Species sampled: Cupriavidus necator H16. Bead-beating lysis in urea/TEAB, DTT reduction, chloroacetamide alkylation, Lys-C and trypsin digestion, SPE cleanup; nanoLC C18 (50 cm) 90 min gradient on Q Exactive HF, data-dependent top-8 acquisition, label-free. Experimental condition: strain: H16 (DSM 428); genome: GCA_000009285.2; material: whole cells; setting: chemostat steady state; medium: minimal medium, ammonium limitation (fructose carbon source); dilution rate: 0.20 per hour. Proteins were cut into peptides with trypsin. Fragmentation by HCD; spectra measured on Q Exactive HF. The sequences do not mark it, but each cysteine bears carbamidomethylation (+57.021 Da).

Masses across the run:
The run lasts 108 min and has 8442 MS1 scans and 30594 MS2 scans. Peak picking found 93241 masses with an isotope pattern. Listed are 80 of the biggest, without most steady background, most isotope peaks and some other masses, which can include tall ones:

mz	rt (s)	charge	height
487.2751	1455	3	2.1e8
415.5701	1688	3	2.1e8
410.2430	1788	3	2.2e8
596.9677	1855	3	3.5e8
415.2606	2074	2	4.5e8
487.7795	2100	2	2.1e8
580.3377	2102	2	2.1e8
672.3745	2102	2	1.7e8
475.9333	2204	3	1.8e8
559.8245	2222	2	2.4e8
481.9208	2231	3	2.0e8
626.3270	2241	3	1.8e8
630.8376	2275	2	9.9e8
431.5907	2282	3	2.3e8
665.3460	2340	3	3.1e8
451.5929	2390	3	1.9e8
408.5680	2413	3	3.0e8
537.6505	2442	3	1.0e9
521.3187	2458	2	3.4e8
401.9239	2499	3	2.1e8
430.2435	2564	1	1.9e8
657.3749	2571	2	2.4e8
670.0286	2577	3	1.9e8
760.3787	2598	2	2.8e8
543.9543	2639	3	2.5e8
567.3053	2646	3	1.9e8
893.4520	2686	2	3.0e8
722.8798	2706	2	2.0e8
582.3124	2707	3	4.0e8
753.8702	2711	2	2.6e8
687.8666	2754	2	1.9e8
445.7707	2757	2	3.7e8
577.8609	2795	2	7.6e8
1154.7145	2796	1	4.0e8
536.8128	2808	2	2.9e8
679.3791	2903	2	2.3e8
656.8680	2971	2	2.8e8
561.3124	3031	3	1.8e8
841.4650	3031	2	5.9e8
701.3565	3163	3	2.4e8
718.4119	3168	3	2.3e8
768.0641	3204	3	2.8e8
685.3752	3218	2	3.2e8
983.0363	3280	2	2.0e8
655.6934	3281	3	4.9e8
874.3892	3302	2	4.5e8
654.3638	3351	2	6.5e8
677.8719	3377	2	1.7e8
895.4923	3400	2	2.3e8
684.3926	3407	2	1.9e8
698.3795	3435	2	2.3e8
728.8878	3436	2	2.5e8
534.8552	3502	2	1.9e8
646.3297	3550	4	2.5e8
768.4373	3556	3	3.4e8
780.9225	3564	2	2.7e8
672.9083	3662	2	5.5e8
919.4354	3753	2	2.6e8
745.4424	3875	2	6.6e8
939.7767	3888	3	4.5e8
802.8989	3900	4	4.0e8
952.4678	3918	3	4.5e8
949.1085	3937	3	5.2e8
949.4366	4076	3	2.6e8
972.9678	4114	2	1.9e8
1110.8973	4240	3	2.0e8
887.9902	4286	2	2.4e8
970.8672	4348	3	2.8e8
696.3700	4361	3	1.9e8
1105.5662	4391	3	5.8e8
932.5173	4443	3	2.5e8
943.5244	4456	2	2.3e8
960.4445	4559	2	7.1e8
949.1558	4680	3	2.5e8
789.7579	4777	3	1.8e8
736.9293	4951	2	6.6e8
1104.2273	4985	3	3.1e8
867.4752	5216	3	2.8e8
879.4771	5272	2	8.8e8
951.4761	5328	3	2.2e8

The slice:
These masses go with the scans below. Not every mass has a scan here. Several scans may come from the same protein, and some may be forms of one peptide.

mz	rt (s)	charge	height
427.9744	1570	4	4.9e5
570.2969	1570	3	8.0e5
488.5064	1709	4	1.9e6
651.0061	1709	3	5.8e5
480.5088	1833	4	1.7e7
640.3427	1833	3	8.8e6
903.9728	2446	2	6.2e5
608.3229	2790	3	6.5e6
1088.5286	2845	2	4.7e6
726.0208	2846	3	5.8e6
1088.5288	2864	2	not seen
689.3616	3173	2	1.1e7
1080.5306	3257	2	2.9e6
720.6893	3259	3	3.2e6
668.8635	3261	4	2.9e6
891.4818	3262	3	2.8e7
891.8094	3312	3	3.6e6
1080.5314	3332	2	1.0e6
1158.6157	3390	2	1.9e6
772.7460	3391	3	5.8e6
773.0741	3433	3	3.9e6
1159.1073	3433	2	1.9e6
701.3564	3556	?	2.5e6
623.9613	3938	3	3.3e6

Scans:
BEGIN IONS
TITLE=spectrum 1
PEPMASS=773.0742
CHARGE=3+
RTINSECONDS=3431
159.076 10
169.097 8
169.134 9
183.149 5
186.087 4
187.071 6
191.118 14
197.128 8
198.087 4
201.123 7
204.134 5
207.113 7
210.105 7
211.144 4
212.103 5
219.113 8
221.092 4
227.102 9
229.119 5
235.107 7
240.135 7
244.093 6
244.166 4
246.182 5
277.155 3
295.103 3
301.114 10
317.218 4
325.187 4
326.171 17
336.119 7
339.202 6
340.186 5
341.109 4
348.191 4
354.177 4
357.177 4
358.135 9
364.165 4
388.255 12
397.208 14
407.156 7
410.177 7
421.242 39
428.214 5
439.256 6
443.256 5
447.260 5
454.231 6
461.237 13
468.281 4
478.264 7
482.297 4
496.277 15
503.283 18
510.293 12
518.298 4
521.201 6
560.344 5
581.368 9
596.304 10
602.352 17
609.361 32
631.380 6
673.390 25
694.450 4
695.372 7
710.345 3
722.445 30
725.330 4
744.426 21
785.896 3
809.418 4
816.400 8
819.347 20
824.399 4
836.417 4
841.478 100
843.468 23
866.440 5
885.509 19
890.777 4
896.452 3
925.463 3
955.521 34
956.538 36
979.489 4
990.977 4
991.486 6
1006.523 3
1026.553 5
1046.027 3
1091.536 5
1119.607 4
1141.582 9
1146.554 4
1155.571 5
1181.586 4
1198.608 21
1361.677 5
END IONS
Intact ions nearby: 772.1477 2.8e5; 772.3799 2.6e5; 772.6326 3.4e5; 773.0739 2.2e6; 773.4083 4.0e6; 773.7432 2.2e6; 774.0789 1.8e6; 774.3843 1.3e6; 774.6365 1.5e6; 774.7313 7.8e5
Identified fragments: y2 246.182, y3 317.218, y4 388.255, y5 503.283, y6 602.352, y7 673.390, y8 744.426, y9 841.478, y9(2+) 421.242, y10 955.521, y10(2+) 478.264, y11 1026.553, y12 1141.582, y13 1198.608, y14 1361.677, b2 211.144, b3 340.186, b4 439.256, b5 510.293, b6 609.361, b7 722.445, b8 885.509, b9 956.538, b10 1119.607, y13-NH3 1181.586, a2 183.149, a5 482.297, a6 581.368, a7 694.450, int(N[Deamidated]A-CO) 159.076, int(PA) 169.097, int(AN) 186.087, int(N[Deamidated]A) 187.071, int(EV-CO) 201.123, int(YA-CO) 207.113, int(NP) 212.103, int(YG) 221.092, int(PE) 227.102, int(EV) 229.119, int(YA) 235.107, int(PAA) 240.135, int(GN[Deamidated]A) 244.093, int(LY) 277.155, int(N[Deamidated]AN) 301.114, int(PEV) 326.171, int(YGN[Deamidated]) 336.119, int(PAAV) 339.202, int(LYA) 348.191, int(ANPA) 354.177, int(AAVD) 357.177, int(GN[Deamidated]AN) 358.135, int(PEVA) 397.208, int(AYGN[Deamidated]) 407.156, int(AVLY) 447.260, int(PAAVD) 454.231, int(PEVAV) 496.277
Suggested sequence: LPEVAVLYAYGN[Deamidated]ANPAAVDAAVK
Match probability: 0.98
From: Asparaginase (ansA, Q0KAG0)

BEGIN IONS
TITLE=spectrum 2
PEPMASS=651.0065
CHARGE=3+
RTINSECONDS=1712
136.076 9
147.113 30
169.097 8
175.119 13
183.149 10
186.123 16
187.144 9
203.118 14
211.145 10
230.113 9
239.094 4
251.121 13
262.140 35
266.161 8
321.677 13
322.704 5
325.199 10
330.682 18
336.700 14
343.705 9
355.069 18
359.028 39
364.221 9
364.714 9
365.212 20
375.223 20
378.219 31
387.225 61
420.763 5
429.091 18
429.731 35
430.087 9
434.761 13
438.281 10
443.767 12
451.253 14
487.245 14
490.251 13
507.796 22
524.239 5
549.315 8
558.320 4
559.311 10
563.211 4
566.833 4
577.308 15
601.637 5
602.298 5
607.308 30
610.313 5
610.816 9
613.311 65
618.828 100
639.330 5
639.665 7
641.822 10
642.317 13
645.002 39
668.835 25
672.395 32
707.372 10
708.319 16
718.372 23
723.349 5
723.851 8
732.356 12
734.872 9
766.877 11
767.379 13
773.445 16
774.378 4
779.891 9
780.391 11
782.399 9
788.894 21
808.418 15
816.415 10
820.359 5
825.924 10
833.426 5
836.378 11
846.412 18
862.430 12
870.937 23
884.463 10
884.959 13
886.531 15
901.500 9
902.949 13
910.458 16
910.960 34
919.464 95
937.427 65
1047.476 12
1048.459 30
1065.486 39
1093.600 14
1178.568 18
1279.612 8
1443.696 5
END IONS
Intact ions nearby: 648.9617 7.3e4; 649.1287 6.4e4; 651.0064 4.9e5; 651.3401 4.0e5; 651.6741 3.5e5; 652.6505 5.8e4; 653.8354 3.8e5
Identified fragments: y1 147.113, y2 262.140, y3 375.223, y4 490.251, y5 708.319, y6 836.378, y7 937.427, y8 1065.486, y9 1178.568, y10 1279.612, y14(2+) 870.937, y15(2+) 919.464, y15(3+) 613.311, b2 211.145, b4 438.281, b6 672.395, b6(2+) 336.700, b7 773.445, b7(2+) 387.225, b8 886.531, b8(2+) 443.767, b9(2+) 507.796, b10(2+) 558.320, b13(2+) 788.894, b15(2+) 902.949, y8-H2O 1047.476, y8-NH3 1048.459, y8-H2O(2+) 524.239, y14-NH3(2+) 862.430, y15-H2O(2+) 910.458, b7-H2O(2+) 378.219, b8-H2O(2+) 434.761, b10-H2O(2+) 549.315, b13-H2O(2+) 779.891, b13-NH3(2+) 780.391, a2 183.149, parent-H2O(3+) 645.002, int(PA) 169.097, int(QT) 230.113, int(PAR) 325.199, int(PARPH) 559.311, int(TQW[Dioxidation]D) 563.211, int(PHTLQ) 577.308, y15-H2O(2+) M+1 910.960
Suggested sequence: LPARPHTLQTQW[Dioxidation]DIDK
Match probability: 0.90
From: Asparaginase (ansA, Q0KAG0)

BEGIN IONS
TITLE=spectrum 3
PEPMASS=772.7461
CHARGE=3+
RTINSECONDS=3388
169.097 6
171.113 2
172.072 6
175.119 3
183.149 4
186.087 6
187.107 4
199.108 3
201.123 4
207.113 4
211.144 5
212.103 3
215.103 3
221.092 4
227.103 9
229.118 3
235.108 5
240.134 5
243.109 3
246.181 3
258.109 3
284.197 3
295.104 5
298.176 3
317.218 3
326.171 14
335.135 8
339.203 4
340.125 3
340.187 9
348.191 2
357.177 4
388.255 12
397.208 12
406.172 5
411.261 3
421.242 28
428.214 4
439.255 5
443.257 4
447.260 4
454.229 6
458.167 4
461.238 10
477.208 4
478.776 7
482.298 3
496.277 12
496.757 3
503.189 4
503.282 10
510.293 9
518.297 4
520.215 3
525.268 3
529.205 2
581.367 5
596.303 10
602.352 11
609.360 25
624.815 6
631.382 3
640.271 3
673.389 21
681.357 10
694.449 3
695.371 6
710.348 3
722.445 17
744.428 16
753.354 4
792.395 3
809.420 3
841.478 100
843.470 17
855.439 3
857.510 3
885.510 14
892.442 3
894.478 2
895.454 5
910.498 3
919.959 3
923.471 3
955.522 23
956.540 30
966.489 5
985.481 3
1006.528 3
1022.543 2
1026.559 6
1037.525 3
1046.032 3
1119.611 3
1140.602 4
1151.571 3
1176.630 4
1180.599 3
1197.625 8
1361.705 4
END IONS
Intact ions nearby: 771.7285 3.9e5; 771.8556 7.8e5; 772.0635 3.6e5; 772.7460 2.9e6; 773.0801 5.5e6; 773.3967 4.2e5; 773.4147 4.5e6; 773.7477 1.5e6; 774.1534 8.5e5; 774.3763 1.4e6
Against scan 1, this peptide measures about 0.98 Da lighter. Recurring here: that scan's y5, y6, y7, y8, y9, y9(2+), y10 and y11. Moved by the same mass: scan 1's y12 to 1140.602, y13 to 1197.625.
Identified fragments: y2 246.181, y3 317.218, y4 388.255, y5 503.282, y6 602.352, y7 673.389, y8 744.428, y9 841.478, y9(2+) 421.242, y10 955.522, y11 1026.559, y12 1140.602, y13 1197.625, b2 211.144, b3 340.187, b4 439.255, b5 510.293, b6 609.360, b7 722.445, b8 885.510, b9 956.540, b10 1119.611, b11 1176.630, b13 1361.705, y13-NH3 1180.599, y18-NH3(2+) 895.454, a2 183.149, a4 411.261, a5 482.298, a6 581.367, a7 694.449, a8 857.510, int(PA) 169.097, int(VA) 171.113, int(GN) 172.072, int(NA) 186.087, int(VD-CO) 187.107, int(PE-CO) 199.108, int(EV-CO) 201.123, int(YA-CO) 207.113, int(NP) 212.103, int(VD) 215.103, int(YG) 221.092, int(PE) 227.103, int(EV) 229.118, int(YA) 235.108, int(PAA) 240.134, int(GNA) 243.109, int(DAA) 258.109, int(AVL) 284.197, int(PEV) 326.171, int(YGN) 335.135, int(PAAV) 339.203, int(LYA) 348.191, int(AAVD) 357.177, int(PEVA) 397.208, int(AYGN) 406.172, int(AVLY) 447.260, int(PAAVD) 454.229, int(PEVAV) 496.277, int(PAAVDA) 525.268
Suggested sequence: LPEVAVLYAYGNANPAAVDAAVK
Match probability: 0.99
From: Asparaginase (ansA, Q0KAG0)

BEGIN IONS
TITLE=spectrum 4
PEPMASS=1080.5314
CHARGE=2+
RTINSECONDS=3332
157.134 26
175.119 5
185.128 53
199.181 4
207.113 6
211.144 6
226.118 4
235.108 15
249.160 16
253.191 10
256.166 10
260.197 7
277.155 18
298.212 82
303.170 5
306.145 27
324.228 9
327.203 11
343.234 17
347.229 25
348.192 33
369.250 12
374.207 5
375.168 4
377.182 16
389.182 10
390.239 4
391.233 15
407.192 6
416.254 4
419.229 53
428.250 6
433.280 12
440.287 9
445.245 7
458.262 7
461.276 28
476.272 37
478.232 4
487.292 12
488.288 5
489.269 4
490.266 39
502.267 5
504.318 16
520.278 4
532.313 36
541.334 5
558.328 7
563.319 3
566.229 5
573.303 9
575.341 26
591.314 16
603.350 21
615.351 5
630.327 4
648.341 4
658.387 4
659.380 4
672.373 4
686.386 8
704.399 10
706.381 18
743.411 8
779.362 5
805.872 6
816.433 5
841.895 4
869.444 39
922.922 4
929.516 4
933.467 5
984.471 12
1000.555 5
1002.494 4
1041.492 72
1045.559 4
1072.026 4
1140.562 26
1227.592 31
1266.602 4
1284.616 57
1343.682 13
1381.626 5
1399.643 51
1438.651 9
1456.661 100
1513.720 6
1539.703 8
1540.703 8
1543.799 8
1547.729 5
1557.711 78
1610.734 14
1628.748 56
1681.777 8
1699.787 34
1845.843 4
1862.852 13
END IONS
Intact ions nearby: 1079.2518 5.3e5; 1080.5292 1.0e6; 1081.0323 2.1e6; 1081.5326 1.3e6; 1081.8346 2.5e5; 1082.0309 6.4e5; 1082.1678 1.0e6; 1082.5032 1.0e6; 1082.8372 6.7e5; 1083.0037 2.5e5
Identified fragments: y2 260.197, y3 347.229, y4 476.272, y5 575.341, y6 706.381, y7 869.444, y8 984.471, y9 1041.492, y10 1140.562, y11 1227.592, y12 1284.616, y13 1399.643, y14 1456.661, y15 1557.711, y15(2+) 779.362, y16 1628.748, y17 1699.787, y18 1862.852, b2 185.128, b3 298.212, b4 461.276, b5 532.313, b6 603.350, b7 704.399, b10 933.467, y4-H2O 458.262, y12-H2O 1266.602, y13-H2O 1381.626, y14-H2O 1438.651, y15-H2O 1539.703, y16-H2O 1610.734, y16-H2O(2+) 805.872, y17-H2O 1681.777, y18-H2O(2+) 922.922, b7-H2O 686.386, b8-H2O 743.411, b11-H2O 1002.494, a2 157.134, a4 433.280, a5 504.318, parent-NH3(2+) 1072.026, int(YA-CO) 207.113, int(YA) 235.108, int(IY-CO) 249.160, int(IY) 277.155, int(YAA) 306.145, int(IYA) 348.192, int(IIY) 390.239, int(YAAT) 407.192, int(IYAA) 419.229, y15-H2O M+1 1540.703
Suggested sequence: AIIYAATGN[Deamidated]GSVGDYMVESLK
Match probability: 0.99
From: Asparaginase (ansA, Q0KAG0)

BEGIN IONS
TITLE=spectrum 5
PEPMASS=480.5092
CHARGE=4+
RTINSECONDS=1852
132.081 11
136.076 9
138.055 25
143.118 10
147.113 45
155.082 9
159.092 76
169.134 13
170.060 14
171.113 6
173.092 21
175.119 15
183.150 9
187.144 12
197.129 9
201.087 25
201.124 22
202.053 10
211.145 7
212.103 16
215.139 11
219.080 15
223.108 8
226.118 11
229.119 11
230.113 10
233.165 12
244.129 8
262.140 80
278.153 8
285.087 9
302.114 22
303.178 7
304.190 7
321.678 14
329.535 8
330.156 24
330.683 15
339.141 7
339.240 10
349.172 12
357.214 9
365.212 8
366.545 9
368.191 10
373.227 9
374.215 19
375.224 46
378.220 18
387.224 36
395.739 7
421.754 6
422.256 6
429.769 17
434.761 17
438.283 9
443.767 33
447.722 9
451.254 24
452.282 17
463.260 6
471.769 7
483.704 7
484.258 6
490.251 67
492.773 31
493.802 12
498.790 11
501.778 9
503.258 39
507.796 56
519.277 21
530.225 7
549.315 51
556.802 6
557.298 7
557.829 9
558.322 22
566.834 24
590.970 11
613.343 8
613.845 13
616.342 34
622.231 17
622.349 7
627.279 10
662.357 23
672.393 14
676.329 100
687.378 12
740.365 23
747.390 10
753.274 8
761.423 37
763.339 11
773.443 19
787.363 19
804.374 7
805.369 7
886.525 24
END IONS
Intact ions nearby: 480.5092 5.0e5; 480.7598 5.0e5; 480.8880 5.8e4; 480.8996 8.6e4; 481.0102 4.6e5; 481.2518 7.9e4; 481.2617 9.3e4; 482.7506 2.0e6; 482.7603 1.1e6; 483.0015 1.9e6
Compared with scan 2, this peptide measures about 31.99 Da lighter. Recurring here: scan 2's b8, b8(2+), b9(2+), b10(2+), y1, y2, y3 and y4. Shifted by that mass: scan 2's y5 to 676.329.
Identified fragments: y1 147.113, y2 262.140, y3 375.224, y4 490.251, y5 676.329, b2 211.145, b4 438.283, b6 672.393, b7 773.443, b7(2+) 387.224, b8 886.525, b8(2+) 443.767, b9(2+) 507.796, b10(2+) 558.322, b11(2+) 622.349, y2-H2O 244.129, y3-H2O 357.214, y5-NH3(2+) 330.156, y6-NH3 787.363, b7-H2O(2+) 378.220, b8-H2O(2+) 434.761, b9-H2O(2+) 498.790, b10-H2O(2+) 549.315, b11-H2O(2+) 613.343, a2 183.150, int(TL-CO) 187.144, int(TL-H2O) 197.129, int(DI-CO) 201.124, int(QT-H2O) 212.103, int(TL) 215.139, int(DI) 229.119, int(QT) 230.113, int(WD) 302.114, int(WDID) 530.225, Imm-W 159.092
Suggested sequence: LPARPHTLQTQWDIDK
Match probability: 0.99
From: Asparaginase (ansA, Q0KAG0)

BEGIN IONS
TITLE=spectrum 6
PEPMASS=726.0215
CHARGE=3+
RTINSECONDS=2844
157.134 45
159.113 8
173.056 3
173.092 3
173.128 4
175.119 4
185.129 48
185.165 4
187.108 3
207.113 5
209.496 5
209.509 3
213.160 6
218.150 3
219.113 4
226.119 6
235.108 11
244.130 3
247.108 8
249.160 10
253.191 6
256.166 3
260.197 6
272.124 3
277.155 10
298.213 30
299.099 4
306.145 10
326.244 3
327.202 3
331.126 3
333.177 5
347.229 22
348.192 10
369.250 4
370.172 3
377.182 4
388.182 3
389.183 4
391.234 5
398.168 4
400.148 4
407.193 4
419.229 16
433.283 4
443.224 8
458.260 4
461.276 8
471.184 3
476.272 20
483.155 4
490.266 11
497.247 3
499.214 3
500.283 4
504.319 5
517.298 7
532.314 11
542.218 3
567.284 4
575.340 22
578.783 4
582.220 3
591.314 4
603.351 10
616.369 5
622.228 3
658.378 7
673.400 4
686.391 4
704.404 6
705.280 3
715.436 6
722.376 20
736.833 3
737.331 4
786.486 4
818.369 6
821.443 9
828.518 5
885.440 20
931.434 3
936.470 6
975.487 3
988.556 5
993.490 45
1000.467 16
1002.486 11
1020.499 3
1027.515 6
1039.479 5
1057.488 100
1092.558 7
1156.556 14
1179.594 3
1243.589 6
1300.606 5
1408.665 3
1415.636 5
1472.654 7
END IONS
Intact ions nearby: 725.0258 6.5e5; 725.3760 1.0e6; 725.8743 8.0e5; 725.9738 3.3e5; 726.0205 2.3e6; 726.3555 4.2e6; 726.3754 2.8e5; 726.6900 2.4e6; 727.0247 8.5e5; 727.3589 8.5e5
Compared with scan 4, the neutral mass is about 15.99 Da heavier. Recurring here: that scan's b4, b5, b6, b7, y2, y3, y4 and y5. Shifted by that mass: scan 4's y6 to 722.376, y7 to 885.440, y8 to 1000.467, y9 to 1057.488, y10 to 1156.556.
Identified fragments: y2 260.197, y3 347.229, y4 476.272, y5 575.340, y6 722.376, y7 885.440, y7(2+) 443.224, y8 1000.467, y9 1057.488, y10 1156.556, y10(2+) 578.783, y11 1243.589, y12 1300.606, y13 1415.636, y14 1472.654, y14(2+) 736.833, b2 185.129, b3 298.213, b4 461.276, b5 532.314, b6 603.351, b7 704.404, b11 1020.499, y4-H2O 458.260, y6-CH4SO 658.378, y7-CH4SO 821.443, y8-CH4SO 936.470, y9-CH4SO 993.490, y9-H2O 1039.479, y10-CH4SO 1092.558, y11-CH4SO 1179.594, y14-CH4SO 1408.665, b7-H2O 686.391, b11-H2O 1002.486, a2 157.134, a4 433.283, a5 504.319, int(SV-CO) 159.113, int(GN[Deamidated]) 173.056, int(AT) 173.092, int(SV) 187.108, int(YA-CO) 207.113, int(AAT-H2O) 226.119, int(YA) 235.108, int(AAT) 244.130, int(IY-CO) 249.160, int(VGD) 272.124, int(IY) 277.155, int(YAA) 306.145, int(TGN[Deamidated]G) 331.126, int(IYA) 348.192, int(YAAT) 407.193, int(IYAA) 419.229, int(GDYM[Oxidation]) 483.155, y14(2+) M+1 737.331
Suggested sequence: AIIYAATGN[Deamidated]GSVGDYM[Oxidation]VESLK
Match probability: 0.98
From: Asparaginase (ansA, Q0KAG0)

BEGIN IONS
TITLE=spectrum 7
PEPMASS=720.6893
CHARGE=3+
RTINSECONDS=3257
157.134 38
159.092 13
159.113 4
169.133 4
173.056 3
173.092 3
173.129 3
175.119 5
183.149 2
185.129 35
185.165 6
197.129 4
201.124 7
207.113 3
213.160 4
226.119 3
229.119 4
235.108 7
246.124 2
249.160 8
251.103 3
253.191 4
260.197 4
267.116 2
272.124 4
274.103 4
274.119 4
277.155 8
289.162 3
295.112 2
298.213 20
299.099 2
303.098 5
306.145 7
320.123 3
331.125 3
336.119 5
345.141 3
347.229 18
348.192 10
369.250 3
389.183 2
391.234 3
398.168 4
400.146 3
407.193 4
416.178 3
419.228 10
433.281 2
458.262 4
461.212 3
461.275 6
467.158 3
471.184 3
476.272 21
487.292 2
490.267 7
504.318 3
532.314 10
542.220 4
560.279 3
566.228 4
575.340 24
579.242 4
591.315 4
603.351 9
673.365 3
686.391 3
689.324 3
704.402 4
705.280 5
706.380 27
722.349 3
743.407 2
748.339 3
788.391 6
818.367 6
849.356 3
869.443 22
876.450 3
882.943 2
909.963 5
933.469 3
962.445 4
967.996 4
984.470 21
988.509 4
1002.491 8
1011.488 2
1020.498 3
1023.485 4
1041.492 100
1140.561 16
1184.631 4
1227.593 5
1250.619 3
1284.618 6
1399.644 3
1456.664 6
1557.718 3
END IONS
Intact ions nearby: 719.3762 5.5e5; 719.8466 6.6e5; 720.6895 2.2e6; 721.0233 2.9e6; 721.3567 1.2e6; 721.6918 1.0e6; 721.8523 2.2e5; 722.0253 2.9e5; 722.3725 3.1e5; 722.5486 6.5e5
Same neutral mass as scan 4, at another charge. The peaks in common include that scan's y8, y9, y10, y11, y12, y13, y14 and y15.
Identified fragments: y2 260.197, y3 347.229, y4 476.272, y5 575.340, y6 706.380, y7 869.443, y8 984.470, y9 1041.492, y10 1140.561, y11 1227.593, y12 1284.618, y13 1399.644, y14 1456.664, y15 1557.718, b2 185.129, b3 298.213, b4 461.275, b5 532.314, b6 603.351, b7 704.402, b9 876.450, b10 933.469, b11 1020.498, y4-H2O 458.262, y9-H2O 1023.485, b7-H2O 686.391, b8-H2O 743.407, b11-H2O 1002.491, a2 157.134, a4 433.281, a5 504.318, int(GN[Deamidated]) 173.056, int(AT) 173.092, int(SL-CO) 173.129, int(SL) 201.124, int(YA-CO) 207.113, int(VE) 229.119, int(YA) 235.108, int(IY-CO) 249.160, int(YM-CO) 267.116, int(VGD) 272.124, int(TGN[Deamidated]) 274.103, int(IY) 277.155, int(YM) 295.112, int(YAA) 306.145, int(TGN[Deamidated]G) 331.125, int(GDY) 336.119, int(ATGN[Deamidated]) 345.141, int(IYA) 348.192, int(YAAT) 407.193, int(IYAA) 419.228, int(GDYM) 467.158
Suggested sequence: AIIYAATGN[Deamidated]GSVGDYMVESLK
Match probability: 0.99
From: Asparaginase (ansA, Q0KAG0)

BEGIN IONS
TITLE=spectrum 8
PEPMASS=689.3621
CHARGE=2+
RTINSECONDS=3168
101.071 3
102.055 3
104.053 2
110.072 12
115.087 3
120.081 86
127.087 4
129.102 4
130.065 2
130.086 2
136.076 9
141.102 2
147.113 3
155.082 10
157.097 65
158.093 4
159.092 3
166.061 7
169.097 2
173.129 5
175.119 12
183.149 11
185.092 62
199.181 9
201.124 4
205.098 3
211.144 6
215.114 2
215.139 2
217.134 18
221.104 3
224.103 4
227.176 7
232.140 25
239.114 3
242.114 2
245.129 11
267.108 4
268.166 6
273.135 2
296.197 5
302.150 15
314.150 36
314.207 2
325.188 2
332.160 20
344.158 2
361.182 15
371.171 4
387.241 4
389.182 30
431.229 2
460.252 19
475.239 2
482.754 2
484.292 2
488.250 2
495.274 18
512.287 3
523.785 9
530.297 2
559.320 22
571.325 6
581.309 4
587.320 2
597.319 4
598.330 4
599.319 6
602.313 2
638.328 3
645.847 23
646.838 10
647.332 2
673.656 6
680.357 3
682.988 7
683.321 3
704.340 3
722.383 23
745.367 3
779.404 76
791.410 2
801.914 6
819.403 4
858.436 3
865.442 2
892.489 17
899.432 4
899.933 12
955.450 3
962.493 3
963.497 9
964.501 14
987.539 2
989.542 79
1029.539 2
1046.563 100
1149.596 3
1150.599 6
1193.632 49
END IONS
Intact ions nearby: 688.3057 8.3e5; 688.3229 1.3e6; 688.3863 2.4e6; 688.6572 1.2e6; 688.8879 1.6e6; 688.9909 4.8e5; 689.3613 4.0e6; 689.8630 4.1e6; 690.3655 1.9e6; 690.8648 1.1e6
Identified fragments: y1 175.119, y2 232.140, y3 361.182, y4 460.252, y5 559.320, y6 722.383, y7 779.404, y8 892.489, y9 989.542, y9(2+) 495.274, y10 1046.563, y10(2+) 523.785, y11 1193.632, y11(2+) 597.319, y12(2+) 645.847, b2 185.092, b3 332.160, b4 389.182, b6 599.319, b8 819.403, y1-NH3 158.093, y2-NH3 215.114, y3-NH3 344.158, y10-NH3 1029.539, b3-H2O 314.150, b4-H2O 371.171, b6-H2O 581.309, b7-H2O 638.328, a2 157.097, a6 571.325, a8 791.410, parent-H2O(2+) 680.357, int(GP-CO) 127.087, int(GP) 155.082, int(PL-CO) 183.149, int(FG) 205.098, int(PL) 211.144, int(PF-CO) 217.134, int(PF) 245.129, int(GPL) 268.166, int(PFG) 302.150, int(GPLG) 325.188, int(PLGY) 431.229, int(PFGPL) 512.287, int(PLGYV) 530.297, Imm-E 102.055, Imm-F 120.081, Imm-Y 136.076
Suggested sequence: SPFGPLGYVVEGR
Match probability: 0.99
From: Asparaginase (ansA, Q0KAG0)

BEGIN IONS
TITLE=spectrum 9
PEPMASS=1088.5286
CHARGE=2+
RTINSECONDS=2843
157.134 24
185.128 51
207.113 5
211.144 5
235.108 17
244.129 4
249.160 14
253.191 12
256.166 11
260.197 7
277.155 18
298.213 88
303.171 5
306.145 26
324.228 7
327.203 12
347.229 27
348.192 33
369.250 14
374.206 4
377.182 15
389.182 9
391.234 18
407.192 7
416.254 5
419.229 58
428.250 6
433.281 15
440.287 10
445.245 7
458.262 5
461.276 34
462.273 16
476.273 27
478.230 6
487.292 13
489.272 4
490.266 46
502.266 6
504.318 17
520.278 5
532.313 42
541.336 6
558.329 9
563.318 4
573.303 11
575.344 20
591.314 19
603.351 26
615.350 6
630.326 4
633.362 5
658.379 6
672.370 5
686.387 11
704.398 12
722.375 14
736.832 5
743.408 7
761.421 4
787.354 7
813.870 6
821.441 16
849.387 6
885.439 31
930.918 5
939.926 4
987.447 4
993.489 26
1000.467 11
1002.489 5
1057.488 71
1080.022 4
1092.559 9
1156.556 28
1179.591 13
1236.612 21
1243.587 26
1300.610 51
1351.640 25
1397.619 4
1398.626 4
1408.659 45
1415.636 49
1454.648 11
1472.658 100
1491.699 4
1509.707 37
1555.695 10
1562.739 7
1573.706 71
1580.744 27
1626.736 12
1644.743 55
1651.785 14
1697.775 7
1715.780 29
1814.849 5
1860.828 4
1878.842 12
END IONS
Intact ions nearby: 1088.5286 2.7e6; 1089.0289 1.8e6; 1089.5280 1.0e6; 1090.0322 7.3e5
The same neutral mass as scan 6, at another charge and at about the same time. Recurring here: that scan's y8, y9, y10, y11, y12, y13, y14 and y14(2+).
Identified fragments: y2 260.197, y3 347.229, y4 476.273, y5 575.344, y6 722.375, y7 885.439, y8 1000.467, y9 1057.488, y10 1156.556, y11 1243.587, y12 1300.610, y13 1415.636, y14 1472.658, y14(2+) 736.832, y15 1573.706, y15(2+) 787.354, y16 1644.743, y17 1715.780, y18 1878.842, y18(2+) 939.926, b2 185.128, b3 298.213, b4 461.276, b5 532.313, b6 603.351, b7 704.398, b8 761.421, y4-H2O 458.262, y6-CH4SO 658.379, y7-CH4SO 821.441, y9-CH4SO 993.489, y10-CH4SO 1092.559, y11-CH4SO 1179.591, y12-CH4SO 1236.612, y13-CH4SO 1351.640, y13-H2O 1397.619, y14-CH4SO 1408.659, y14-H2O 1454.648, y15-CH4SO 1509.707, y15-H2O 1555.695, y16-CH4SO 1580.744, y16-H2O 1626.736, y16-H2O(2+) 813.870, y17-CH4SO 1651.785, y17-H2O 1697.775, y17-H2O(2+) 849.387, y18-CH4SO 1814.849, y18-H2O 1860.828, y18-H2O(2+) 930.918, b7-H2O 686.387, b8-H2O 743.408, b11-H2O 1002.489, a2 157.134, a4 433.281, a5 504.318, parent-NH3(2+) 1080.022, int(YA-CO) 207.113, int(YA) 235.108, int(AAT) 244.129, int(IY-CO) 249.160, int(IY) 277.155, int(YAA) 306.145, int(IYA) 348.192, int(YAAT) 407.192, int(IYAA) 419.229, y13-H2O M+1 1398.626
Suggested sequence: AIIYAATGN[Deamidated]GSVGDYM[Oxidation]VESLK
Match probability: 0.99
From: Asparaginase (ansA, Q0KAG0)

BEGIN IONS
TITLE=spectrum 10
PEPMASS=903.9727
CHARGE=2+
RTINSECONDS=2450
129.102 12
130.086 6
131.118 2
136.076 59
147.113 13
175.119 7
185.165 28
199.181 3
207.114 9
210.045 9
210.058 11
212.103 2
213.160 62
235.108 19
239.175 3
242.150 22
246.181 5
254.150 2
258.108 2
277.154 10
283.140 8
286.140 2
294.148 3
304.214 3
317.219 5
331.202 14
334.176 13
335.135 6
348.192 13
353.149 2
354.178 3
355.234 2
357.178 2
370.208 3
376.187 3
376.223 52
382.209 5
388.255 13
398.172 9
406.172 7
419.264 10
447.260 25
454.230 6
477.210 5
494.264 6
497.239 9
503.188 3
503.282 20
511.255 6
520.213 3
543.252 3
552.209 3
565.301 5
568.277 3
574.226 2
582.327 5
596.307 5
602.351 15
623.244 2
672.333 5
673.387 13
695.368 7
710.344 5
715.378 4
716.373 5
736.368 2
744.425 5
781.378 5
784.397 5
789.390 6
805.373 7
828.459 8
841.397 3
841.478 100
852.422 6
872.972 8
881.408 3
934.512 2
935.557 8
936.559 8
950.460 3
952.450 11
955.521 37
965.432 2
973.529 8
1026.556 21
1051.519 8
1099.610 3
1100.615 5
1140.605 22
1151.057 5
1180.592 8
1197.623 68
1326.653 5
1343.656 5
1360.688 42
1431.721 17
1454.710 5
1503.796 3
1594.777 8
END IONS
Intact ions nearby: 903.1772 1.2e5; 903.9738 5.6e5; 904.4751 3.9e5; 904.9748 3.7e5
Compared with scan 3, the neutral mass is about 509.29 Da lighter. Recurring here: that scan's y6, y7, y8, y9, y10, y11, y12 and y13. Shifted by that mass: scan 3's b7 to 213.160 (b2 here), b8 to 376.223 (b3 here), b9 to 447.260 (b4 here), b13 to 852.422 (b8 here).
Identified fragments: y1 147.113, y2 246.181, y3 317.219, y4 388.255, y5 503.282, y6 602.351, y7 673.387, y8 744.425, y9 841.478, y10 955.521, y11 1026.556, y12 1140.605, y13 1197.623, y14 1360.688, y15 1431.721, y16 1594.777, b2 213.160, b3 376.223, b4 447.260, b8 852.422, y1-H2O 129.102, y1-NH3 130.086, y13-NH3 1180.592, y14-NH3 1343.656, y14-NH3(2+) 672.333, y16-NH3(2+) 789.390, a2 185.165, a4 419.264, int(YA-CO) 207.114, int(NP) 212.103, int(YA) 235.108, int(AAV) 242.150, int(DAA) 258.108, int(LY) 277.154, int(ANP) 283.140, int(AVD) 286.140, int(YGN) 335.135, int(LYA) 348.192, int(ANPA) 354.178, int(AAVD) 357.178, int(YAY) 398.172, int(AYGN) 406.172, int(PAAVD) 454.230, int(LYAY) 511.255, Imm-Y 136.076
Suggested sequence: VLYAYGNANPAAVDAAVK
Match probability: 0.99
From: Asparaginase (ansA, Q0KAG0)

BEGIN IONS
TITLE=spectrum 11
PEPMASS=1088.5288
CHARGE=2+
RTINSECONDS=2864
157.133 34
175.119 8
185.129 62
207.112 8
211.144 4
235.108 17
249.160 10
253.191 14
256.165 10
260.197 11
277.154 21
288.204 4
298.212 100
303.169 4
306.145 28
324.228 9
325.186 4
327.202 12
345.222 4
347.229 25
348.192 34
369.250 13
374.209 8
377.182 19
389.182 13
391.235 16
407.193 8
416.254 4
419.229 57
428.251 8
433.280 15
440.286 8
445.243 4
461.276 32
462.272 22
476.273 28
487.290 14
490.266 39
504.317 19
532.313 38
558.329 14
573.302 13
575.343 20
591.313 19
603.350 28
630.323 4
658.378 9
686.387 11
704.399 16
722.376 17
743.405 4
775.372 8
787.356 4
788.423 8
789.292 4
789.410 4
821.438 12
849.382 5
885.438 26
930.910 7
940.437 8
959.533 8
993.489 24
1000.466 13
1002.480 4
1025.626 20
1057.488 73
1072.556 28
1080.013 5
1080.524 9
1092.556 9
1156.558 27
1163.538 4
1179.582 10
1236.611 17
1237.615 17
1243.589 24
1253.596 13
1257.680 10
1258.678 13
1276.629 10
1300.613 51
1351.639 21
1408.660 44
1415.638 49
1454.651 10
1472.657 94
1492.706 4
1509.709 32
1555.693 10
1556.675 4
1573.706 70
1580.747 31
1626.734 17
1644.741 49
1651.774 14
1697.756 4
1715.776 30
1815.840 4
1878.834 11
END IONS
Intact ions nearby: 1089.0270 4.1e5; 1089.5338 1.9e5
The same neutral mass as scan 6, in a different charge state and at about the same time. The peaks in common include that scan's y7, y8, y9, y10, y11, y12, y13 and y14.
Identified fragments: y2 260.197, y3 347.229, y4 476.273, y5 575.343, y6 722.376, y7 885.438, y8 1000.466, y9 1057.488, y10 1156.558, y11 1243.589, y12 1300.613, y13 1415.638, y14 1472.657, y15 1573.706, y15(2+) 787.356, y16 1644.741, y17 1715.776, y18 1878.834, b2 185.129, b3 298.212, b4 461.276, b5 532.313, b6 603.350, b7 704.399, y6-CH4SO 658.378, y7-CH4SO 821.438, y9-CH4SO 993.489, y10-CH4SO 1092.556, y11-CH4SO 1179.582, y12-CH4SO 1236.611, y13-CH4SO 1351.639, y14-CH4SO 1408.660, y15-CH4SO 1509.709, y15-H2O 1555.693, y15-NH3 1556.675, y16-CH4SO 1580.747, y16-H2O 1626.734, y17-CH4SO 1651.774, y17-H2O 1697.756, y17-H2O(2+) 849.382, b7-H2O 686.387, b8-H2O 743.405, a2 157.133, a4 433.280, a5 504.317, parent-NH3(2+) 1080.013, int(YA-CO) 207.112, int(YA) 235.108, int(IY-CO) 249.160, int(IY) 277.154, int(YAA) 306.145, int(IYA) 348.192, int(YAAT) 407.193, int(IYAA) 419.229, parent-NH3(2+) M+1 1080.524, y12-CH4SO M+1 1237.615
Suggested sequence: AIIYAATGN[Deamidated]GSVGDYM[Oxidation]VESLK
Match probability: 0.99
From: Asparaginase (ansA, Q0KAG0)

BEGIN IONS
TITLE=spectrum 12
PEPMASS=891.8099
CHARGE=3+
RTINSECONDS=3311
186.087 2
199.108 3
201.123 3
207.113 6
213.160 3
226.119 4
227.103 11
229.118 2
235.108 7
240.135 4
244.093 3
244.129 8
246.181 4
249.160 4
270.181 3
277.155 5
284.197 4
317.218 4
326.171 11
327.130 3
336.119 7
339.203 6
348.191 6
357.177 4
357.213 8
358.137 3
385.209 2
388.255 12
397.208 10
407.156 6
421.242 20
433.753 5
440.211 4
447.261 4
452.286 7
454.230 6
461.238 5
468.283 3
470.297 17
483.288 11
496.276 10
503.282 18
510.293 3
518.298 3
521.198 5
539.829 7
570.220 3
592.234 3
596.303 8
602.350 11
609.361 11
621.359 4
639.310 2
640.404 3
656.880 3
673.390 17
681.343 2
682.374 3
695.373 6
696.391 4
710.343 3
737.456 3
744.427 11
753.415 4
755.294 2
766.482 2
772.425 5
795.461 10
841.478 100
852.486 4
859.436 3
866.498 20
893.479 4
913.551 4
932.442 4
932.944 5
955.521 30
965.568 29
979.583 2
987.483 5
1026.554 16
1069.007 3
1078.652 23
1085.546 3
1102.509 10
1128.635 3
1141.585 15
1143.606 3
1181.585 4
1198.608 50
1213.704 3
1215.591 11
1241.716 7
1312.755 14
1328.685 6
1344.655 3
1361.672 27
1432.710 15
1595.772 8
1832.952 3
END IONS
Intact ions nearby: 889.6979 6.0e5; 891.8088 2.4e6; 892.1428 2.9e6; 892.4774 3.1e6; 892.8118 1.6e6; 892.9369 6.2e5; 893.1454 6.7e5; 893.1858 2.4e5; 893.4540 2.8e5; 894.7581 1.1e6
Compared with scan 1, the neutral mass is about 356.21 Da heavier. Shared peaks include scan 1's y8, y9, y9(2+), y10, y11, y12, y13 and y14. Shifted by that mass: scan 1's b3 to 696.391 (b6 here), b4 to 795.461 (b7 here), b5 to 866.498 (b8 here), b6 to 965.568 (b9 here), b7 to 1078.652 (b10 here).
Identified fragments: y2 246.181, y3 317.218, y4 388.255, y5 503.282, y6 602.350, y7 673.390, y8 744.427, y9 841.478, y9(2+) 421.242, y10 955.521, y11 1026.554, y12 1141.585, y13 1198.608, y14 1361.672, y14(2+) 681.343, y15 1432.710, y16 1595.772, b2 229.118, b3 357.213, b4 470.297, b6 696.391, b7 795.461, b8 866.498, b8(2+) 433.753, b9 965.568, b9(2+) 483.288, b10 1078.652, b10(2+) 539.829, b11 1241.716, b11(2+) 621.359, b12 1312.755, b12(2+) 656.880, b17 1832.952, y13-NH3 1181.585, y14-NH3 1344.655, b3-H2O 339.203, b4-H2O 452.286, a2 201.123, int(AN) 186.087, int(PE-CO) 199.108, int(YA-CO) 207.113, int(VL) 213.160, int(PE) 227.103, int(YA) 235.108, int(PAA) 240.135, int(GN[Deamidated]A) 244.093, int(DK) 244.129, int(LY-CO) 249.160, int(VAV) 270.181, int(LY) 277.155, int(AVL) 284.197, int(PEV) 326.171, int(YGN[Deamidated]) 336.119, int(LYA) 348.191, int(AAVD) 357.177, int(GN[Deamidated]AN) 358.137, int(PEVA) 397.208, int(AYGN[Deamidated]) 407.156, int(AVLY) 447.261, int(PAAVD) 454.230, int(KLPE) 468.283, int(PEVAV) 496.276, int(PEVAVL) 609.361
Suggested sequence: IDKLPEVAVLYAYGN[Deamidated]ANPAAVDAAVK
Match probability: 0.99
From: Asparaginase (ansA, Q0KAG0)

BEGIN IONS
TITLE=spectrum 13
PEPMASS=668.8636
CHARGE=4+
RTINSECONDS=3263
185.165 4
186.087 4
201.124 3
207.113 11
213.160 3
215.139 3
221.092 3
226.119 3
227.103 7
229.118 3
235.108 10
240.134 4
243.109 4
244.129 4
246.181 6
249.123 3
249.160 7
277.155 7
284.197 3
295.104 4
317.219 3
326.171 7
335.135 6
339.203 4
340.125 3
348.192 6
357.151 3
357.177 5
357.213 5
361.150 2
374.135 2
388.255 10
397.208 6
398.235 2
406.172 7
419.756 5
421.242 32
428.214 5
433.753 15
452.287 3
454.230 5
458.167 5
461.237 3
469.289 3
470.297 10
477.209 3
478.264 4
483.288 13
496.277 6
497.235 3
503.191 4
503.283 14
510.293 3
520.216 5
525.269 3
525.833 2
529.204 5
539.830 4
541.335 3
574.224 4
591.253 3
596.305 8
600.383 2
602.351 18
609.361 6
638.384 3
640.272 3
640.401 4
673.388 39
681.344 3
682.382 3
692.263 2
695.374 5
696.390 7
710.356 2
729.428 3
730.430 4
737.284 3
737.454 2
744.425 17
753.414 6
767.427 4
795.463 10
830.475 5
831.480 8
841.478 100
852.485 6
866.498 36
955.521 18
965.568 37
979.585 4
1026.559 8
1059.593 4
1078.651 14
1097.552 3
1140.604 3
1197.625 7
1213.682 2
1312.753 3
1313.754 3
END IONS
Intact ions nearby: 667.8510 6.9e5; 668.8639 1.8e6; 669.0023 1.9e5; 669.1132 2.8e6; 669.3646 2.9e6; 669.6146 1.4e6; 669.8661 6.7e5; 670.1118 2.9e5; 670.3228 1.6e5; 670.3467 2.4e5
Relative to scan 12, this peptide measures about 0.98 Da lighter. Recurring here: that scan's y5, y6, y7, y8, y9, y9(2+), y10 and y11. Shifted by that mass: that scan's y12 to 1140.604, y13 to 1197.625.
Identified fragments: y2 246.181, y3 317.219, y4 388.255, y5 503.283, y6 602.351, y7 673.388, y8 744.425, y9 841.478, y9(2+) 421.242, y10 955.521, y10(2+) 478.264, y11 1026.559, y12 1140.604, y13 1197.625, b2 229.118, b3 357.213, b4 470.297, b6 696.390, b7 795.463, b7(2+) 398.235, b8 866.498, b8(2+) 433.753, b9 965.568, b9(2+) 483.288, b10 1078.651, b10(2+) 539.830, b12 1312.753, b3-H2O 339.203, b4-H2O 452.287, a2 201.124, int(VL-CO) 185.165, int(NA) 186.087, int(YA-CO) 207.113, int(VL) 213.160, int(YG) 221.092, int(PE) 227.103, int(YA) 235.108, int(PAA) 240.134, int(GNA) 243.109, int(DK) 244.129, int(LY-CO) 249.160, int(LY) 277.155, int(AVL) 284.197, int(PEV) 326.171, int(YGN) 335.135, int(LYA) 348.192, int(GNAN) 357.151, int(AAVD) 357.177, int(PEVA) 397.208, int(AYGN) 406.172, int(PAAVD) 454.230, int(PEVAV) 496.277, int(PAAVDA) 525.269, int(PEVAVL) 609.361, b12 M+1 1313.754
Suggested sequence: IDKLPEVAVLYAYGNANPAAVDAAVK
Match probability: 0.99
From: Asparaginase (ansA, Q0KAG0)

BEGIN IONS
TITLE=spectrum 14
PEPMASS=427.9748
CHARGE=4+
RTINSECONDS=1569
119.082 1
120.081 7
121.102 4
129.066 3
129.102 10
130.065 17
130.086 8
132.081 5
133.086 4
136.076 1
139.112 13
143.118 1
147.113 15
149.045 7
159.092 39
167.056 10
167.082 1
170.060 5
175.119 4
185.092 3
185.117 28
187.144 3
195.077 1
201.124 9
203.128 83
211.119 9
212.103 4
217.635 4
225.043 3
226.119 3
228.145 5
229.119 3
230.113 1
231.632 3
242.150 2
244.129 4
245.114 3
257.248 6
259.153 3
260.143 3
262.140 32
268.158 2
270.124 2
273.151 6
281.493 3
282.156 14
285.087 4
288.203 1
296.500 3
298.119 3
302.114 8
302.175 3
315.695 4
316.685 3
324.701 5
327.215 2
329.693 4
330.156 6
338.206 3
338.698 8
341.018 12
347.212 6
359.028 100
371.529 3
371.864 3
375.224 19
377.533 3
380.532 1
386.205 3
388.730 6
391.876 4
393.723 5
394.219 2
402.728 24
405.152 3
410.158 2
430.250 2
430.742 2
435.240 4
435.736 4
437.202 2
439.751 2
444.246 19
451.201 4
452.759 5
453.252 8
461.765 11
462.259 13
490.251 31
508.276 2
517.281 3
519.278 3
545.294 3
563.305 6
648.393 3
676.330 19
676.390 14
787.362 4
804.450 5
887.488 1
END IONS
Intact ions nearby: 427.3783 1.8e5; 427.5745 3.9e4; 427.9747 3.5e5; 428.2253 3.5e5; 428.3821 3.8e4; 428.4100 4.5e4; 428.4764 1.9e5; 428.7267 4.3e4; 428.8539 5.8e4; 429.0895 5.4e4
Against scan 5, this peptide measures about 210.14 Da lighter. Shared peaks include that scan's y1, y2, y3, y4 and y5. Moved by the same mass, divided by the ion's charge: scan 5's b4 to 228.145 (b2 here), b6 to 462.259 (b4 here), b7 to 563.305 (b5 here), b7(2+) to 282.156 (b5(2+) here), b8 to 676.390 (b6 here).
Identified fragments: y1 147.113, y2 262.140, y3 375.224, y4 490.251, y5 676.330, b2 228.145, b4 462.259, b4(2+) 231.632, b5 563.305, b5(2+) 282.156, b6 676.390, b6(2+) 338.698, b7 804.450, b7(2+) 402.728, b8(2+) 453.252, b9(2+) 517.281, y1-H2O 129.102, y1-NH3 130.086, y2-H2O 244.129, y2-NH3 245.114, y5-NH3(2+) 330.156, y6-NH3 787.362, b2-NH3 211.119, b4-H2O 444.246, b5-H2O 545.294, b5-H2O(2+) 273.151, b6-H2O(2+) 329.693, b7-H2O(2+) 393.723, b7-NH3(2+) 394.219, b8-H2O 887.488, b9-H2O(2+) 508.276, a6 648.393, int(DI-CO) 201.124, int(QT-H2O) 212.103, int(DI) 229.119, int(QT) 230.113, int(LQ) 242.150, int(WD) 302.114, Imm-W 159.092
Suggested sequence: ARPHTLQTQWDIDK
Match probability: 0.99
From: Asparaginase (ansA, Q0KAG0)

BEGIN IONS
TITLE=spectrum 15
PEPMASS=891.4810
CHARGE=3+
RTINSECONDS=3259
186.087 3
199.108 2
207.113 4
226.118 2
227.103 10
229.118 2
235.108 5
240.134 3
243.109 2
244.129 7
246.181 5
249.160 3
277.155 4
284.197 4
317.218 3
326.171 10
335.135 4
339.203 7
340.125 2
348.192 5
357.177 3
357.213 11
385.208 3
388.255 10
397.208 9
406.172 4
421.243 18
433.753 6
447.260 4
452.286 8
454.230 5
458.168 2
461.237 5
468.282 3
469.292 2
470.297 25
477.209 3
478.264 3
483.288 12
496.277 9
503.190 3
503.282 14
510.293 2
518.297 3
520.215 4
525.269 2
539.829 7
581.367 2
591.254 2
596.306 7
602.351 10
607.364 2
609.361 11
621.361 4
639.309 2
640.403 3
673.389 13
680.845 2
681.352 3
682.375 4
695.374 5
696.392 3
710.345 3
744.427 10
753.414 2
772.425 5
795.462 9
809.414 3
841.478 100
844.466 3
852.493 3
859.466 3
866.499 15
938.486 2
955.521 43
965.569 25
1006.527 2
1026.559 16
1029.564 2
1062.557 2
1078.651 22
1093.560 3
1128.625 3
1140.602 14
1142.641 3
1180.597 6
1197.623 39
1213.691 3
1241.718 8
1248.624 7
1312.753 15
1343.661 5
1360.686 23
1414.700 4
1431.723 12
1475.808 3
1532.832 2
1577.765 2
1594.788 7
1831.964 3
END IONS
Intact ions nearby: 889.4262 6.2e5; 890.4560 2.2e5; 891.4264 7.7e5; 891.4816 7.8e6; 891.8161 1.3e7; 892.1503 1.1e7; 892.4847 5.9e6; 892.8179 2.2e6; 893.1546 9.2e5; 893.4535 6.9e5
The same neutral mass as scan 13, in a different charge state and at about the same time. Recurring here: scan 13's y8, y9, y9(2+), y10, y10(2+), y11, y12 and y13.
Identified fragments: y2 246.181, y3 317.218, y4 388.255, y5 503.282, y6 602.351, y7 673.389, y8 744.427, y9 841.478, y9(2+) 421.243, y10 955.521, y10(2+) 478.264, y11 1026.559, y12 1140.602, y13 1197.623, y14 1360.686, y14(2+) 680.845, y15 1431.723, y16 1594.788, b2 229.118, b3 357.213, b4 470.297, b6 696.392, b7 795.462, b8 866.499, b8(2+) 433.753, b9 965.569, b9(2+) 483.288, b10 1078.651, b10(2+) 539.829, b11 1241.718, b11(2+) 621.361, b12 1312.753, b13 1475.808, b14 1532.832, b16(2+) 859.466, b17 1831.964, y10-NH3 938.486, y13-NH3 1180.597, y14-NH3 1343.661, y15-NH3 1414.700, y16-NH3 1577.765, y22-NH3(2+) 1093.560, b3-H2O 339.203, b4-H2O 452.286, int(NA) 186.087, int(PE-CO) 199.108, int(YA-CO) 207.113, int(PE) 227.103, int(YA) 235.108, int(PAA) 240.134, int(GNA) 243.109, int(DK) 244.129, int(LY-CO) 249.160, int(LY) 277.155, int(AVL) 284.197, int(PEV) 326.171, int(YGN) 335.135, int(LYA) 348.192, int(AAVD) 357.177, int(PEVA) 397.208, int(AYGN) 406.172, int(AVLY) 447.260, int(PAAVD) 454.230, int(KLPE) 468.282, int(PEVAV) 496.277, int(PAAVDA) 525.269, int(PEVAVL) 609.361, y14(2+) M+1 681.352
Suggested sequence: IDKLPEVAVLYAYGNANPAAVDAAVK
Match probability: 0.99
From: Asparaginase (ansA, Q0KAG0)

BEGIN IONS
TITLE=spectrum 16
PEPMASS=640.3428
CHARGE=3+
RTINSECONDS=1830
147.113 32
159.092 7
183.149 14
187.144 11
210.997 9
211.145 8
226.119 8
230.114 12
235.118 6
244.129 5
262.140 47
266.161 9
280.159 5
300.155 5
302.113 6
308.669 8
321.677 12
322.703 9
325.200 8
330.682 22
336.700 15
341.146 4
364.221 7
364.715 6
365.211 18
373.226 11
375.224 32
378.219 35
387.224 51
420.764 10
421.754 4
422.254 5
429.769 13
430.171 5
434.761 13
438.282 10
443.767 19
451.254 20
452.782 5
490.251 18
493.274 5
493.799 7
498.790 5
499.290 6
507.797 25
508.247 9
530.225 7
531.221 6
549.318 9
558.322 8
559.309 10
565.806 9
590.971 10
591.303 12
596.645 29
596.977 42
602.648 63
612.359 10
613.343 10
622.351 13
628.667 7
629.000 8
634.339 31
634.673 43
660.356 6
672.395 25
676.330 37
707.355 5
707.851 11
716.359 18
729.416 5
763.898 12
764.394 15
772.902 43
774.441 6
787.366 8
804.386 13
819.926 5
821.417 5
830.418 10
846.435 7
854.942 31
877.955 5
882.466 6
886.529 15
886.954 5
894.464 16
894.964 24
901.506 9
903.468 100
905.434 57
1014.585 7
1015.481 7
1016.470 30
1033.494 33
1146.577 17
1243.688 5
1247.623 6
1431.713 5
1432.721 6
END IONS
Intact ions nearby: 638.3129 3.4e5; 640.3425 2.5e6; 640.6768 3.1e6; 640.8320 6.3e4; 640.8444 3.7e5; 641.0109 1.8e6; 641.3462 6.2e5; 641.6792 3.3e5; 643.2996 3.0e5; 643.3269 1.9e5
Same neutral mass as scan 5, in a different charge state and at about the same time. The peaks in common include that scan's b9(2+), b10(2+), b11(2+), y1, y2, y3, y4 and y5.
Identified fragments: y1 147.113, y2 262.140, y3 375.224, y4 490.251, y5 676.330, y6 804.386, y7 905.434, y8 1033.494, y9 1146.577, y10 1247.623, y14(2+) 854.942, y15(2+) 903.468, y15(3+) 602.648, b2 211.145, b4 438.282, b6 672.395, b6(2+) 336.700, b7(2+) 387.224, b8 886.529, b8(2+) 443.767, b9 1014.585, b9(2+) 507.797, b10(2+) 558.322, b11 1243.688, b11(2+) 622.351, b13(2+) 772.902, b15(2+) 886.954, y2-H2O 244.129, y6-NH3 787.366, y8-H2O 1015.481, y8-NH3 1016.470, y8-H2O(2+) 508.247, y14-NH3(2+) 846.435, y15-H2O(2+) 894.464, y15-NH3(2+) 894.964, b7-H2O(2+) 378.219, b8-H2O(2+) 434.761, b9-H2O(2+) 498.790, b10-H2O(2+) 549.318, b11-H2O(2+) 613.343, b13-H2O(2+) 763.898, b13-NH3(2+) 764.394, b15-H2O(2+) 877.955, a2 183.149, parent-H2O(3+) 634.339, parent-NH3(3+) 634.673, int(QT) 230.114, int(PH) 235.118, int(WD) 302.113, int(PAR) 325.200, int(PARP) 422.254, int(QWD) 430.171, int(WDID) 530.225, int(TQWD) 531.221, int(PARPH) 559.309, int(PARPHT) 660.356, Imm-W 159.092
Suggested sequence: LPARPHTLQTQWDIDK
Match probability: 0.99
From: Asparaginase (ansA, Q0KAG0)

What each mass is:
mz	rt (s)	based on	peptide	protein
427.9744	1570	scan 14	ARPHTLQTQWDIDK	ansA
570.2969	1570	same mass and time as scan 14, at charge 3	ARPHTLQTQWDIDK	ansA
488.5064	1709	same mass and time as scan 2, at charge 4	LPARPHTLQTQW[Dioxidation]DIDK	ansA
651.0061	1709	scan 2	LPARPHTLQTQW[Dioxidation]DIDK	ansA
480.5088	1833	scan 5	LPARPHTLQTQWDIDK	ansA
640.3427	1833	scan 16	LPARPHTLQTQWDIDK	ansA
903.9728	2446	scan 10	VLYAYGNANPAAVDAAVK	ansA
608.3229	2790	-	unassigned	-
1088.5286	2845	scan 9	AIIYAATGN[Deamidated]GSVGDYM[Oxidation]VESLK	ansA
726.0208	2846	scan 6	AIIYAATGN[Deamidated]GSVGDYM[Oxidation]VESLK	ansA
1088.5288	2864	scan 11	AIIYAATGN[Deamidated]GSVGDYM[Oxidation]VESLK	ansA
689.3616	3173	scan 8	SPFGPLGYVVEGR	ansA
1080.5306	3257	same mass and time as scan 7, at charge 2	AIIYAATGN[Deamidated]GSVGDYMVESLK	ansA
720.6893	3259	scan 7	AIIYAATGN[Deamidated]GSVGDYMVESLK	ansA
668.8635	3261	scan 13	IDKLPEVAVLYAYGNANPAAVDAAVK	ansA
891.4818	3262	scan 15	IDKLPEVAVLYAYGNANPAAVDAAVK	ansA
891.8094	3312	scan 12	IDKLPEVAVLYAYGN[Deamidated]ANPAAVDAAVK	ansA
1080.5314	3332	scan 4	AIIYAATGN[Deamidated]GSVGDYMVESLK	ansA
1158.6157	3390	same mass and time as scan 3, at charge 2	LPEVAVLYAYGNANPAAVDAAVK	ansA
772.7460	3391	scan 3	LPEVAVLYAYGNANPAAVDAAVK	ansA
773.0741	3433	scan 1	LPEVAVLYAYGN[Deamidated]ANPAAVDAAVK	ansA
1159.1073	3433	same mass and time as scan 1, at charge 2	LPEVAVLYAYGN[Deamidated]ANPAAVDAAVK	ansA
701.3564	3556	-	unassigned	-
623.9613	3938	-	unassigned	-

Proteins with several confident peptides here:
- Scans 1, 2, 3, 4, 5, 6, 7, 8, 9, 10, 11, 12, 13, 14, 15 and 16: 7 peptides of Asparaginase (ansA, Q0KAG0). These scans cover residues 222-234, 240-281 and 286-306 of its 374 residues.